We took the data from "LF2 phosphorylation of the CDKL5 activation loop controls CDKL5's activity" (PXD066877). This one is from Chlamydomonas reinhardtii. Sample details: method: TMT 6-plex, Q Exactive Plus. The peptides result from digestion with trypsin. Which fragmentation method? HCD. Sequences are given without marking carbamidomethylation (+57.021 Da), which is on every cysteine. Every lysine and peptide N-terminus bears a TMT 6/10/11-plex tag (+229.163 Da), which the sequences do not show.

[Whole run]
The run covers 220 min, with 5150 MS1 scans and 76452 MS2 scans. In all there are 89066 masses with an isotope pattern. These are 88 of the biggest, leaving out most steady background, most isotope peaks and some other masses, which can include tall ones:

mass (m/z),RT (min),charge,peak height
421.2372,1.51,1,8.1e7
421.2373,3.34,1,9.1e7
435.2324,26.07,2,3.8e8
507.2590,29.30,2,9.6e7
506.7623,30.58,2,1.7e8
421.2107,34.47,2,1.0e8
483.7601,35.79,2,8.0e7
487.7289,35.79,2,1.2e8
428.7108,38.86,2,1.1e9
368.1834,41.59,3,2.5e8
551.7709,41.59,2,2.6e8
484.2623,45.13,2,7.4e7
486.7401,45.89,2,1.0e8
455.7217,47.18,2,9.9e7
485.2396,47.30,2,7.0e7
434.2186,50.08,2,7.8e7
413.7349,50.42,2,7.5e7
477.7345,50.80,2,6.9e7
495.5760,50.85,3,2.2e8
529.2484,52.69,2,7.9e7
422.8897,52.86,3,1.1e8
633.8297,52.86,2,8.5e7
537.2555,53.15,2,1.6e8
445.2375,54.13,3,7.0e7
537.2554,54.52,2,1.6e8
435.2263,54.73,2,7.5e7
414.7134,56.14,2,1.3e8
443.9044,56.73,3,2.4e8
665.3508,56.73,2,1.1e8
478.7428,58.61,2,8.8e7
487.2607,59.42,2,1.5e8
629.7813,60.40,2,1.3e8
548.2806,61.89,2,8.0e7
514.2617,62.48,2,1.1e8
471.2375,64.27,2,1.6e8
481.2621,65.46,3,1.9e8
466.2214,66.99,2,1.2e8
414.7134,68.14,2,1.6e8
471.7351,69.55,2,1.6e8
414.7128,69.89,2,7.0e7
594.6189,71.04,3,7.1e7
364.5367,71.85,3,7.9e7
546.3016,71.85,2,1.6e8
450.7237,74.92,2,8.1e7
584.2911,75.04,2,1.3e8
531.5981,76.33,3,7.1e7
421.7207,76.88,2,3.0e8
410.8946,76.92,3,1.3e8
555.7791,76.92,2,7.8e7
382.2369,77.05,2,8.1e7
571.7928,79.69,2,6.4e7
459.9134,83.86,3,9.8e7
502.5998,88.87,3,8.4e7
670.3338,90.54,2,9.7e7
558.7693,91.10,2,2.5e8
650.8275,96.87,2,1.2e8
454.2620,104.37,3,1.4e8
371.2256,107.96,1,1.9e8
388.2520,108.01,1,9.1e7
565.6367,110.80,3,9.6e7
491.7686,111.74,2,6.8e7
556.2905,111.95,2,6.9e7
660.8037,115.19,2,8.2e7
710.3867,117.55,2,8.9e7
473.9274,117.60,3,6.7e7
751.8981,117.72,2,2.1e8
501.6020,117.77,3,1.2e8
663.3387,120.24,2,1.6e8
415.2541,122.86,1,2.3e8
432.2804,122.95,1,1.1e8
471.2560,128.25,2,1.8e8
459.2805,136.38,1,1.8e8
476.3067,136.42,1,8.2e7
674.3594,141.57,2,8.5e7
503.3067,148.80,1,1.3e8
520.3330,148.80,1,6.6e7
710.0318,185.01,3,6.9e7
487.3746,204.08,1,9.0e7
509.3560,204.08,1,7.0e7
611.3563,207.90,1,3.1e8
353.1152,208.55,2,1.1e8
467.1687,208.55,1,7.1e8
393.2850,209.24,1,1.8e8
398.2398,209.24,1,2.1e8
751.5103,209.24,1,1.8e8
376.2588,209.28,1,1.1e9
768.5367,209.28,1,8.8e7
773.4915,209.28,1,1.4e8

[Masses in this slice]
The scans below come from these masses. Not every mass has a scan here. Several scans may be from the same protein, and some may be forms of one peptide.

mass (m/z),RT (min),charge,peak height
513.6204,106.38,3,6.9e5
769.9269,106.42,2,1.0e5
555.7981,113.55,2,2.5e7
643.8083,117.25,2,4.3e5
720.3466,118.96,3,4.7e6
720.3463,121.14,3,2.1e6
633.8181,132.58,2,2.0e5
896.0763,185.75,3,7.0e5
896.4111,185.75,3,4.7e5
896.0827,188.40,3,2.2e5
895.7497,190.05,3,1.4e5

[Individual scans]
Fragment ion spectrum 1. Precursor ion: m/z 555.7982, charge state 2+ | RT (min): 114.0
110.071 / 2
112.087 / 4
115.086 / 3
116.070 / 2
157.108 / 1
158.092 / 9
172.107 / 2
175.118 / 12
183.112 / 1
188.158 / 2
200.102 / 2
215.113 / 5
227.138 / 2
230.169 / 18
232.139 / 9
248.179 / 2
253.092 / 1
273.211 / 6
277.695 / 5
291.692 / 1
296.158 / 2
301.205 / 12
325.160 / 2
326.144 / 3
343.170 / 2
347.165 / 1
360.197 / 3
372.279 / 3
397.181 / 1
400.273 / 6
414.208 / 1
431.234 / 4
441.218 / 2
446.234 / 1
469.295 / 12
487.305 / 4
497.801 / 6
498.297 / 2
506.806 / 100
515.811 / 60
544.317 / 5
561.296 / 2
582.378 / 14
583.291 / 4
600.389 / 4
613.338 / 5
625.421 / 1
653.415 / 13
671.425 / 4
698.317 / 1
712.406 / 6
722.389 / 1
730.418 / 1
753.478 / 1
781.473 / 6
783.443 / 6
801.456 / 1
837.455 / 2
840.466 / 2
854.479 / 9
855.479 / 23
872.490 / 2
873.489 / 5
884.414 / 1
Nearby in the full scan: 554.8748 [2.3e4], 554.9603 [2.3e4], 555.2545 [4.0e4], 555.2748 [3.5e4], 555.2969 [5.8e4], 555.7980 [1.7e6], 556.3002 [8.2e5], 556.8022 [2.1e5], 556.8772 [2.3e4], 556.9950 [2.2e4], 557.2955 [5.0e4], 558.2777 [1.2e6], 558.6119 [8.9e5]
Explained peaks: 175.118 y1, 232.139 y2, 360.197 y3, 431.234 y4, 544.317 y5, 301.205 b1, 400.273 b2, 157.108 y1-H2O, 158.092 y1-NH3, 215.113 y2-NH3, 343.170 y3-NH3, 414.208 y4-NH3, 613.338 y6-H3PO4, 712.406 y7-H3PO4, 397.181 y7-NH3++, 469.295 b3-H3PO4, 582.378 b4-H3PO4, 653.415 b5-H3PO4, 781.473 b6-H3PO4, 273.211 a1, 372.279 a2, 506.806 precursor-H3PO4++, 172.107 internal AQ-CO, 200.102 internal AQ, 112.087 immonium R-NH3, 230.169 whole tag
Ranking:
#1 AVS[Phospho]IAQGR [very high, 99%]

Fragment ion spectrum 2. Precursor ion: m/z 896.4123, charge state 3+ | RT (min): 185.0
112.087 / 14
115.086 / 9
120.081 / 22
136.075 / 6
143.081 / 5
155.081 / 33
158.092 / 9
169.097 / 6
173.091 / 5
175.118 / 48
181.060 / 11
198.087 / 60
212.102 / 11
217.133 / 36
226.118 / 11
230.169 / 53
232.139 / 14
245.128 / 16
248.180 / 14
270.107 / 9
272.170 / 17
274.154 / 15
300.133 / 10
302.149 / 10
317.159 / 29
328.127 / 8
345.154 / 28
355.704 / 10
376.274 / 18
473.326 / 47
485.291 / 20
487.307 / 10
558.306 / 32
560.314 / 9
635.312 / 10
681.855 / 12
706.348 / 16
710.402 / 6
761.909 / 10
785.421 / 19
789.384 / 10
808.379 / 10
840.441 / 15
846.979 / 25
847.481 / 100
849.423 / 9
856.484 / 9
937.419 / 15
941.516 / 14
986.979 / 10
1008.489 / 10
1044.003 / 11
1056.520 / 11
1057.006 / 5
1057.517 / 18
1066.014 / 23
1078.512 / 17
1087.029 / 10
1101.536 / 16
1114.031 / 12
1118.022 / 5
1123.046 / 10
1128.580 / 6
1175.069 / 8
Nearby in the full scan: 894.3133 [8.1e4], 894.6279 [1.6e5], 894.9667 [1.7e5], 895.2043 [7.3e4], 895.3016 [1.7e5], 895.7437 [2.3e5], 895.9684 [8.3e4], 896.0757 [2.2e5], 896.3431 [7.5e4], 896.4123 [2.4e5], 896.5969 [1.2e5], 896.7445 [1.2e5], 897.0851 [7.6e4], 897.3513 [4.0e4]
Explained peaks: 175.118 y1, 232.139 y2, 560.314 y6, 849.423 y9, 808.379 b5, 937.419 b6, 158.092 y1-NH3, 785.421 y9-CH4SO, 941.516 y11-CH4SO, 485.291 b3-H3PO4, 710.402 b5-H3PO4, 112.087 immonium R-NH3, 230.169 whole tag
Ranking:
#1 SVS[Phospho]PQEQ[Deamidated]DATAAADGVAAM[Oxidation]TGAVGR via the M+1 peak [moderate, 65%]
#2 SVS[Phospho]PQEQDATAAADGVAAM[Oxidation]TGAVGR via the M+2 peak [very low, 20%]

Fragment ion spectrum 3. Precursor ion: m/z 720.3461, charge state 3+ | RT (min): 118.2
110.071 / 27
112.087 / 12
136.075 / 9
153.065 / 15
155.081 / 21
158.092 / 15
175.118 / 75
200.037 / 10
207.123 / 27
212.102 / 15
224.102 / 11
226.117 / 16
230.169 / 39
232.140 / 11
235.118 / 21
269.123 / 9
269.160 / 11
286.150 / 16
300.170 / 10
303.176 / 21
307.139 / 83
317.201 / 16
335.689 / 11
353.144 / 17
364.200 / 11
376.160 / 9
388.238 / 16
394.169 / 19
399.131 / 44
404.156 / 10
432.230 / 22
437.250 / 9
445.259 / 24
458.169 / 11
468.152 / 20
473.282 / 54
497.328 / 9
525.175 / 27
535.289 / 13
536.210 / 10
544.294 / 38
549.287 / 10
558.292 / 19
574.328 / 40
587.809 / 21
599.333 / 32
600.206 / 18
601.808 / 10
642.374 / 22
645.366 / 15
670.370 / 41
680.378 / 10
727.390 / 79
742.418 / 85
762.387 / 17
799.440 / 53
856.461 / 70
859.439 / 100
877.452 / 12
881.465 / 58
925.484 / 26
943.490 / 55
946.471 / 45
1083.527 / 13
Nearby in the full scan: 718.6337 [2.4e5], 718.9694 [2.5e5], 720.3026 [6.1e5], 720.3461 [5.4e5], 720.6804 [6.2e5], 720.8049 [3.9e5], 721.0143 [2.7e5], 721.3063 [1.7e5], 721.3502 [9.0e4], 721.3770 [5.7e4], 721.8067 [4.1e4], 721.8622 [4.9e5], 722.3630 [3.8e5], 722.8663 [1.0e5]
Explained peaks: 175.118 y1, 232.140 y2, 317.201 b1, 388.238 b2, 445.259 b3, 599.333 b5, 670.370 b6, 727.390 b7, 881.465 b9, 558.292 b11++, 601.808 b12++, 158.092 y1-NH3, 762.387 y8-H3PO4, 859.439 y9-H3PO4, 946.471 y10-H3PO4, 1083.527 y11-H3PO4, 549.287 b11-H2O++, 642.374 a6, 212.102 internal GPG, 226.117 internal AGP, 110.071 immonium H, 112.087 immonium R-NH3, 136.075 immonium Y, 230.169 whole tag
Ranking:
#1 SAGPGAGPGPHSPGAAS[Phospho]VYGR [high, 95%]

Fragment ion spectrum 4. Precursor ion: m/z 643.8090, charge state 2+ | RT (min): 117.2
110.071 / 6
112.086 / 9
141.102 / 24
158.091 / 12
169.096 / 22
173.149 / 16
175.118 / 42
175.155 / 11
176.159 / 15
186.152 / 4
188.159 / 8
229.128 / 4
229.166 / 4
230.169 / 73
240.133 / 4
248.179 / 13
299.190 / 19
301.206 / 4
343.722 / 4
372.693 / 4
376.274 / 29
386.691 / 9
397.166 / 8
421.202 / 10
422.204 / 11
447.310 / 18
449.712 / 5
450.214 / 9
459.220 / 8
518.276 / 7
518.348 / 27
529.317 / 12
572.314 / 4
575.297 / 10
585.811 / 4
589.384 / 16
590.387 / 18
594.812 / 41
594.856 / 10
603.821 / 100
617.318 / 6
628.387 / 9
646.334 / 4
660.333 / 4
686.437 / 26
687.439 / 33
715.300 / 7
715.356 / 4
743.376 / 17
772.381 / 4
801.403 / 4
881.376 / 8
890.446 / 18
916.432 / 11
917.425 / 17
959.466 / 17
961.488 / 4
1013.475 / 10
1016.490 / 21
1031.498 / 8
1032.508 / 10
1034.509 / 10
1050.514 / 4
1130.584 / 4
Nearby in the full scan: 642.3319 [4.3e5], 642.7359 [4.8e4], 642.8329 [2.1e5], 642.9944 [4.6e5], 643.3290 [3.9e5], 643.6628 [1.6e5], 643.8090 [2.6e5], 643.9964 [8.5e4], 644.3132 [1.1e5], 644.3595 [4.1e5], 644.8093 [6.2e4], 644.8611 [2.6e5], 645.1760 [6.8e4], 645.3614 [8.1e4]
Explained peaks: 175.118 y1, 572.314 y6, 743.376 y9, 890.446 y10, 397.166 b1, 715.300 b5, 158.091 y1-NH3, 229.128 y2-NH3, 617.318 b5-H3PO4, 801.403 b7-H3PO4, 881.376 b7-H2O, 594.812 precursor-H3PO4++, 112.086 immonium R-NH3, 230.169 whole tag
Ranking:
#1 S[Phospho]FGGGPSAAAR [very high, 99%]

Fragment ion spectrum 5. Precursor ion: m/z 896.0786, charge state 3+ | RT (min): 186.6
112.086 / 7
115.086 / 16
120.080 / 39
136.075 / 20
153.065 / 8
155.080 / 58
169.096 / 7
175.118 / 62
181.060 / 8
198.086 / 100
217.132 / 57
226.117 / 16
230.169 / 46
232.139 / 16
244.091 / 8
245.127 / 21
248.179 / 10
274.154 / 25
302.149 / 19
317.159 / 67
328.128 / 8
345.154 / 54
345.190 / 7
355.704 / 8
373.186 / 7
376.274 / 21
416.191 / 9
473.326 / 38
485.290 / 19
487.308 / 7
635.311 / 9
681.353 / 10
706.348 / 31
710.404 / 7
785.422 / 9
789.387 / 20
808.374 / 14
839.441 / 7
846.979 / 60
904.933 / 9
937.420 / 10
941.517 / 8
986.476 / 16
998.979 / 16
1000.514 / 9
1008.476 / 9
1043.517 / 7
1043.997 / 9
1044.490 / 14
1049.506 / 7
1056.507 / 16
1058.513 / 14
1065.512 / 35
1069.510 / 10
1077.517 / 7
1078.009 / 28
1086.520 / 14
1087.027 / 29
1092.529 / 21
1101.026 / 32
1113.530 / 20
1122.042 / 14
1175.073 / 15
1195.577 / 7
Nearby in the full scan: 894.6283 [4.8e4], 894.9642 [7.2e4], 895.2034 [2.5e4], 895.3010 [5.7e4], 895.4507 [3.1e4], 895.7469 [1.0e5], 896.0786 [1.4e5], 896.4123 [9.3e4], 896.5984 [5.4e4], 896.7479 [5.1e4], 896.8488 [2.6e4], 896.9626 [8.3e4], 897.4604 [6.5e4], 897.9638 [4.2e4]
Explained peaks: 175.118 y1, 232.139 y2, 808.374 b5, 937.420 b6, 785.422 y9-CH4SO, 941.517 y11-CH4SO, 485.290 b3-H3PO4, 710.404 b5-H3PO4, 839.441 b6-H3PO4, 112.086 immonium R-NH3, 230.169 whole tag
Ranking:
#1 SVS[Phospho]PQEQ[Deamidated]DATAAADGVAAM[Oxidation]TGAVGR [low, 45%]
#2 SVS[Phospho]PQEQDATAAADGVAAM[Oxidation]TGAVGR via the M+1 peak [very low, 10%]

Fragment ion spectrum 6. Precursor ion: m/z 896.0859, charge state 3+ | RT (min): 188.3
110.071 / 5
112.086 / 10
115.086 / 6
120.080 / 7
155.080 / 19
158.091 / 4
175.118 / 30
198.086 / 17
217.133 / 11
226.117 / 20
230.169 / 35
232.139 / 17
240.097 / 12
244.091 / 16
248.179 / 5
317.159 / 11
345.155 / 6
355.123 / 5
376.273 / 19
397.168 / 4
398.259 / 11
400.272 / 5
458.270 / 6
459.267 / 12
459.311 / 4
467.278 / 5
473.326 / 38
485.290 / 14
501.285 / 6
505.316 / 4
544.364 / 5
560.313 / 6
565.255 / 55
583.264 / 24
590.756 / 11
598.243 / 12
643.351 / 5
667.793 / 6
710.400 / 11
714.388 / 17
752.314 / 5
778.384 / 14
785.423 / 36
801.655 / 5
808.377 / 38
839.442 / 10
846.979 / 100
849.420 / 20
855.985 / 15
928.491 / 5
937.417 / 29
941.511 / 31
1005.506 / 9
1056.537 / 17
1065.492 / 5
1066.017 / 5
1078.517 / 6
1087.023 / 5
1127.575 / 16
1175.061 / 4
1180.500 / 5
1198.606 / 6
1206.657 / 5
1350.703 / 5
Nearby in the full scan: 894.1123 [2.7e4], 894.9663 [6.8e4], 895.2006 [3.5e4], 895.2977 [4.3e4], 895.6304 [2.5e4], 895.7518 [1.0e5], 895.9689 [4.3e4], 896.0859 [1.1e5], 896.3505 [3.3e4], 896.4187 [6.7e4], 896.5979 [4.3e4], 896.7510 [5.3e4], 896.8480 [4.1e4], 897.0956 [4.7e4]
Explained peaks: 175.118 y1, 232.139 y2, 459.267 y5, 560.313 y6, 778.384 y8, 849.420 y9, 1005.506 y11, 397.168 b1, 583.264 b3, 808.377 b5, 937.417 b6, 1180.500 b8, 158.091 y1-NH3, 643.351 y7-CH4SO, 714.388 y8-CH4SO, 785.423 y9-CH4SO, 941.511 y11-CH4SO, 1056.537 y12-CH4SO, 1127.575 y13-CH4SO, 1198.606 y14-CH4SO, 398.259 b2-H3PO4, 485.290 b3-H3PO4, 565.255 b3-H2O, 710.400 b5-H3PO4, 839.442 b6-H3PO4, 244.091 internal ADG, 598.243 internal PQEQD, 112.086 immonium R-NH3, 230.169 whole tag
Ranking:
#1 S[Phospho]VSPQEQDATAAADGVAAM[Oxidation]TGAVGR via the M+1 peak [high, 85%]
#2 SVS[Phospho]PQEQDATAAADGVAAM[Oxidation]TGAVGR via the M+1 peak [very low, 15%]

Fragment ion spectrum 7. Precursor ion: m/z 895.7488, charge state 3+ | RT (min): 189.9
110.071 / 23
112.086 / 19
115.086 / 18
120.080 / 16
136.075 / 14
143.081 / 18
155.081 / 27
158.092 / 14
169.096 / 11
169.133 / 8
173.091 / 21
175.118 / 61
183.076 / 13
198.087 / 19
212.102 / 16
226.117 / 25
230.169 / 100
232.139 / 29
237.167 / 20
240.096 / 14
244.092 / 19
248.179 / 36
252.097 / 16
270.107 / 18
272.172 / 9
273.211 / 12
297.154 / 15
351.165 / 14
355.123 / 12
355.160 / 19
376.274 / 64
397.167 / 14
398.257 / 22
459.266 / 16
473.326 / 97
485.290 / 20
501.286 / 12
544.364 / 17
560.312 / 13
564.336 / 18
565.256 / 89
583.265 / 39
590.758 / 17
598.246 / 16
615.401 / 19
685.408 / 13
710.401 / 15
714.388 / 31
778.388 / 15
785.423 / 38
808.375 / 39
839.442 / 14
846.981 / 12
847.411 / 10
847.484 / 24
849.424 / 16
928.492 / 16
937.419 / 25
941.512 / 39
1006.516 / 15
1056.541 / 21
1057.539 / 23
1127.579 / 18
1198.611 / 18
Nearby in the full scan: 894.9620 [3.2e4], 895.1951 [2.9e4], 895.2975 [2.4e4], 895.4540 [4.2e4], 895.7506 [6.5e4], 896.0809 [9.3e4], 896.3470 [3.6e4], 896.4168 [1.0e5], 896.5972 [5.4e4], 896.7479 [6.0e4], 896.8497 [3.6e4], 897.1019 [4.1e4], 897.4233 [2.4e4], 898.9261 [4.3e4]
Explained peaks: 175.118 y1, 232.139 y2, 459.266 y5, 560.312 y6, 778.388 y8, 849.424 y9, 397.167 b1, 583.265 b3, 808.375 b5, 937.419 b6, 158.092 y1-NH3, 714.388 y8-CH4SO, 785.423 y9-CH4SO, 941.512 y11-CH4SO, 1056.541 y12-CH4SO, 1127.579 y13-CH4SO, 1198.611 y14-CH4SO, 398.257 b2-H3PO4, 485.290 b3-H3PO4, 565.256 b3-H2O, 710.401 b5-H3PO4, 839.442 b6-H3PO4, 244.092 internal ADG, 355.160 internal PQE, 598.246 internal PQEQD, 112.086 immonium R-NH3, 230.169 whole tag, 1057.539 y12-CH4SO isotope
Ranking:
#1 S[Phospho]VSPQEQDATAAADGVAAM[Oxidation]TGAVGR [high, 85%]

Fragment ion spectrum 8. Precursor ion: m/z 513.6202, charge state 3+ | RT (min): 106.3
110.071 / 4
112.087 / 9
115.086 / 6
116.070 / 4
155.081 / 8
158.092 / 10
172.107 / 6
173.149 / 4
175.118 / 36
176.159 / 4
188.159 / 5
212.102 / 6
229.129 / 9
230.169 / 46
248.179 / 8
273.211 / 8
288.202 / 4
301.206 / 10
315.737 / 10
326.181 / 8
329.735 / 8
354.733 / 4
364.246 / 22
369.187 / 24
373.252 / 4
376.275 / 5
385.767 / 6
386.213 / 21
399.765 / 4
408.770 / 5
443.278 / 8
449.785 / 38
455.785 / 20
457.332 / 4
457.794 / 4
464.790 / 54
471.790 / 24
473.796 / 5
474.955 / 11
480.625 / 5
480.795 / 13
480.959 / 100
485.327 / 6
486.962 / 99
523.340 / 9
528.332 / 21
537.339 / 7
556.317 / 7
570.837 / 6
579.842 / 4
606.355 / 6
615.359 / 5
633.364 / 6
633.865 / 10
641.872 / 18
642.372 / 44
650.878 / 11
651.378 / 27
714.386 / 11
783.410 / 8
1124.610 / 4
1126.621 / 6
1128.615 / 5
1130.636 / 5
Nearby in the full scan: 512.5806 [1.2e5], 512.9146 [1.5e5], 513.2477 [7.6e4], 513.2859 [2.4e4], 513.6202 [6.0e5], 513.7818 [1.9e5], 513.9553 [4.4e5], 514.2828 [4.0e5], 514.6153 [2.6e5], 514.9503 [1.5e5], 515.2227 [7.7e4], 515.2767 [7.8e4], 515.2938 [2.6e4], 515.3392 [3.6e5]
Explained peaks: 175.118 y1, 386.213 y4, 556.317 y6, 714.386 y8, 301.206 b1, 329.735 b2++, 158.092 y1-NH3, 369.187 y4-NH3, 783.410 y9-H3PO4, 570.837 y10-H3PO4++, 364.246 b3-H3PO4++, 399.765 b4-H3PO4++, 443.278 b5-H3PO4++, 471.790 b6-H3PO4++, 528.332 b7-H3PO4++, 273.211 a1, 480.959 precursor-H3PO4+++, 212.102 internal PGG, 112.087 immonium R-NH3, 230.169 whole tag
Ranking:
#1 AKS[Phospho]ASGLPGGR [high, 95%]
#2 AKSAS[Phospho]GLPGGR [very low, 5%]

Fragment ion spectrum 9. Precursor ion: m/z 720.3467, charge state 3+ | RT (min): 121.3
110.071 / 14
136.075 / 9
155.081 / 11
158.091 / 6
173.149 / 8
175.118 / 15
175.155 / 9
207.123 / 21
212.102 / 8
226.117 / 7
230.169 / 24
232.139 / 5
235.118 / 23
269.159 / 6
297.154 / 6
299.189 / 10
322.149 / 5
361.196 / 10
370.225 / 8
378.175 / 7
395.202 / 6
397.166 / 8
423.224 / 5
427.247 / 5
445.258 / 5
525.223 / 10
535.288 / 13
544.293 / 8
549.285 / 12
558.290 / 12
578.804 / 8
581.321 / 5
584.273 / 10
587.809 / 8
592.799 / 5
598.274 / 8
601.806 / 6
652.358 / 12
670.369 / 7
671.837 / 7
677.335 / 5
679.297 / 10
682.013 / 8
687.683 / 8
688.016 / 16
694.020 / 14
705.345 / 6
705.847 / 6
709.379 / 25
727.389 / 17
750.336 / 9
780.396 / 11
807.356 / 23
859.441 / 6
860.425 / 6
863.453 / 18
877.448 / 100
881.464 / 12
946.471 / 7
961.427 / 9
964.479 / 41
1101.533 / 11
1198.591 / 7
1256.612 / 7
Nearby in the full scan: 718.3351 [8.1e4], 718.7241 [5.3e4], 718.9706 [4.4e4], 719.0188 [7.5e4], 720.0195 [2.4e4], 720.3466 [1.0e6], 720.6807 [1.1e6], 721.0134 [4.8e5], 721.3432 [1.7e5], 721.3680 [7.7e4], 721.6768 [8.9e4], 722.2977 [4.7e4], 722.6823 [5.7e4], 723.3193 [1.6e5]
Explained peaks: 175.118 y1, 232.139 y2, 395.202 y3, 780.396 y8, 877.448 y9, 964.479 y10, 1101.533 y11, 1198.591 y12, 705.345 y15++, 397.166 b1, 525.223 b3, 679.297 b5, 750.336 b6, 807.356 b7, 961.427 b9, 598.274 b11++, 158.091 y1-NH3, 378.175 y3-NH3, 859.441 y9-H2O, 860.425 y9-NH3, 946.471 y10-H2O, 370.225 b2-H3PO4, 427.247 b3-H3PO4, 581.321 b5-H3PO4, 652.358 b6-H3PO4, 709.379 b7-H3PO4, 863.453 b9-H3PO4, 549.285 b11-H3PO4++, 592.799 b12-H3PO4++, 687.683 precursor-H3PO4+++, 155.081 internal GP, 207.123 internal PH-CO, 212.102 internal GPG, 226.117 internal AGP, 235.118 internal PH, 297.154 internal PGAA, 322.149 internal PHS, 110.071 immonium H, 136.075 immonium Y, 230.169 whole tag, 688.016 precursor-H3PO4+++ isotope, 705.847 y15++ isotope
Ranking:
#1 S[Phospho]AGPGAGPGPHSPGAASVYGR [very high, 99%]

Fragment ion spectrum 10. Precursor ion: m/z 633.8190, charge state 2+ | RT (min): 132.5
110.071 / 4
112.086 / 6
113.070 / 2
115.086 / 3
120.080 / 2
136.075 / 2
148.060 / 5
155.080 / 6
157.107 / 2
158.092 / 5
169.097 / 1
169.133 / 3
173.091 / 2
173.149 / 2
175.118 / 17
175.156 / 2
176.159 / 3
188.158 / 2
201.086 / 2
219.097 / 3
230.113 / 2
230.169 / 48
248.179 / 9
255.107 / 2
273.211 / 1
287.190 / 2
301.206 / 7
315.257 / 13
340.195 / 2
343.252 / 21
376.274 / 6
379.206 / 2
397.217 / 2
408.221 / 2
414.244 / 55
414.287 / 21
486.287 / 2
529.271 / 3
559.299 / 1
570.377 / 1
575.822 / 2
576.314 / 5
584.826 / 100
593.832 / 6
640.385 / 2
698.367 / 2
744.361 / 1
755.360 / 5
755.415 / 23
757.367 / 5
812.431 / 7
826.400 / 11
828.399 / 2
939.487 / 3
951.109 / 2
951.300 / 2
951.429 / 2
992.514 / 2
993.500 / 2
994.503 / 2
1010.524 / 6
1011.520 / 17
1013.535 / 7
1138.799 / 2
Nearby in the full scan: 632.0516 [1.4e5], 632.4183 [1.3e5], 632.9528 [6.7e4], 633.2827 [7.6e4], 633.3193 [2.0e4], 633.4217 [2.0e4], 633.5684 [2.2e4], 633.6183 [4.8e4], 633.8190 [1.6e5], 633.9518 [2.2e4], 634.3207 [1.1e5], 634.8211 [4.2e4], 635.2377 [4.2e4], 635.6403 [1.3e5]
Explained peaks: 175.118 y1, 343.252 b1, 414.287 b2, 640.385 b4, 755.415 b5, 812.431 b6, 157.107 y1-H2O, 158.092 y1-NH3, 414.244 y4-H3PO4, 529.271 y5-H3PO4, 755.360 y7-H3PO4, 826.400 y8-H3PO4, 315.257 a1, 584.826 precursor-H3PO4++, 169.097 internal AP, 112.086 immonium R-NH3, 230.169 whole tag
Ranking:
#1 IAPEDGIS[Phospho]R [very high, 99%]

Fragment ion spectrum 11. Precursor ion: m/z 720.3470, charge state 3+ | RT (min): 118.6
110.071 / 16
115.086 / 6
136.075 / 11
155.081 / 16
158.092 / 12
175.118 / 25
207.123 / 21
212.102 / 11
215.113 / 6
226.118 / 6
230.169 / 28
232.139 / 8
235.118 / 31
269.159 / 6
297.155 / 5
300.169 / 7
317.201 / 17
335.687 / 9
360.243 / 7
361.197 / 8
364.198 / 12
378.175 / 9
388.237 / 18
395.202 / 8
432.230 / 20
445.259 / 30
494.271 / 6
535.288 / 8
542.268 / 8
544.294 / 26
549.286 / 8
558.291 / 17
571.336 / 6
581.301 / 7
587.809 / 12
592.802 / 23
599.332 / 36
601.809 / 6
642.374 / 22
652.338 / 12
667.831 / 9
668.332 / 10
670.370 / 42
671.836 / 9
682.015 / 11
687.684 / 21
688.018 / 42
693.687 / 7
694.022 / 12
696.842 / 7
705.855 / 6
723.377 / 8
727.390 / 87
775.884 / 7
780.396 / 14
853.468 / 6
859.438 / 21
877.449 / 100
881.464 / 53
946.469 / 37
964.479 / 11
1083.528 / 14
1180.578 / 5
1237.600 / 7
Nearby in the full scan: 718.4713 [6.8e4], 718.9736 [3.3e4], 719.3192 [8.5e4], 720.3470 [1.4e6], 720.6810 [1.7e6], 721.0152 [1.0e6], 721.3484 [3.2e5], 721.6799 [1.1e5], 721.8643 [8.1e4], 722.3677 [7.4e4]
The same precursor as scan 9, but 3 min earlier. A modification may sit on another residue here, which would move the fragments between the two sites. The peaks in common include scan 9's y1, y2, y3, y8 and y9.
Explained peaks: 175.118 y1, 232.139 y2, 395.202 y3, 494.271 y4, 581.301 y5, 652.338 y6, 723.377 y7, 780.396 y8, 877.449 y9, 317.201 b1, 388.237 b2, 445.259 b3, 599.332 b5, 670.370 b6, 727.390 b7, 881.464 b9, 558.291 b11++, 158.092 y1-NH3, 215.113 y2-NH3, 378.175 y3-NH3, 859.438 y9-H2O, 946.469 y10-H3PO4, 1083.528 y11-H3PO4, 542.268 y11-H3PO4++, 1180.578 y12-H3PO4, 1237.600 y13-H3PO4, 667.831 y14-H3PO4++, 549.286 b11-H2O++, 592.802 b12-H3PO4++, 360.243 a2, 571.336 a5, 642.374 a6, 853.468 a9, 687.684 precursor-H3PO4+++, 155.081 internal GP, 207.123 internal PH-CO, 212.102 internal GPG, 226.118 internal AGP, 235.118 internal PH, 297.155 internal PGAA, 110.071 immonium H, 136.075 immonium Y, 230.169 whole tag, 668.332 y14-H3PO4++ isotope, 688.018 precursor-H3PO4+++ isotope
Ranking:
#1 SAGPGAGPGPHS[Phospho]PGAASVYGR [very high, 99%]

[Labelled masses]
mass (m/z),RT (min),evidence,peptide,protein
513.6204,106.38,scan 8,AKS[Phospho]ASGLPGGR (site uncertain),Uncharacterized protein (A0A2K3E0P6)
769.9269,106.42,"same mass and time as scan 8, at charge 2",AKS[Phospho]ASGLPGGR (site uncertain),Uncharacterized protein (A0A2K3E0P6)
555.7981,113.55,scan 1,AVS[Phospho]IAQGR,Uncharacterized protein (A8JGM3)
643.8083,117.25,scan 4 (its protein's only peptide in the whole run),S[Phospho]FGGGPSAAAR,Uncharacterized protein (A0A2K3DEV7) (rests on one peptide)
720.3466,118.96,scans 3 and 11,SAGPGAGPGPHS[Phospho]PGAASVYGR,Uncharacterized protein (A8JGM3)
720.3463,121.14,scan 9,S[Phospho]AGPGAGPGPHSPGAASVYGR,Uncharacterized protein (A8JGM3)
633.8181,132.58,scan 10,IAPEDGIS[Phospho]R,Uncharacterized protein (A0A2K3E0P6)
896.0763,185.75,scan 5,SVS[Phospho]PQEQ[Deamidated]DATAAADGVAAM[Oxidation]TGAVGR (only a guess),"Uncharacterized protein (A8JGM3), if the peptide is right"
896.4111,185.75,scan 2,SVS[Phospho]PQEQ[Deamidated]DATAAADGVAAM[Oxidation]TGAVGR via the M+1 peak (uncertain),"Uncharacterized protein (A8JGM3), if the peptide is right"
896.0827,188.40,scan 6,S[Phospho]VSPQEQDATAAADGVAAM[Oxidation]TGAVGR via the M+1 peak (site uncertain),Uncharacterized protein (A8JGM3)
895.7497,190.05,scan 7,S[Phospho]VSPQEQDATAAADGVAAM[Oxidation]TGAVGR,Uncharacterized protein (A8JGM3)

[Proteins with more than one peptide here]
- Scans 1, 3, 6, 7, 9 and 11: 3 peptides of Uncharacterized protein (CHLRE_12g497200v5, A8JGM3). These scans cover residues 414-434, 441-448 and 604-628 of its 739 residues. Scans 2 and 5 may belong here too.
- Scans 8 and 10: 2 peptides of Uncharacterized protein (CHLRE_02g084150v5, A0A2K3E0P6). These scans cover residues 2792-2800 and 2968-2978 of its 3306 residues.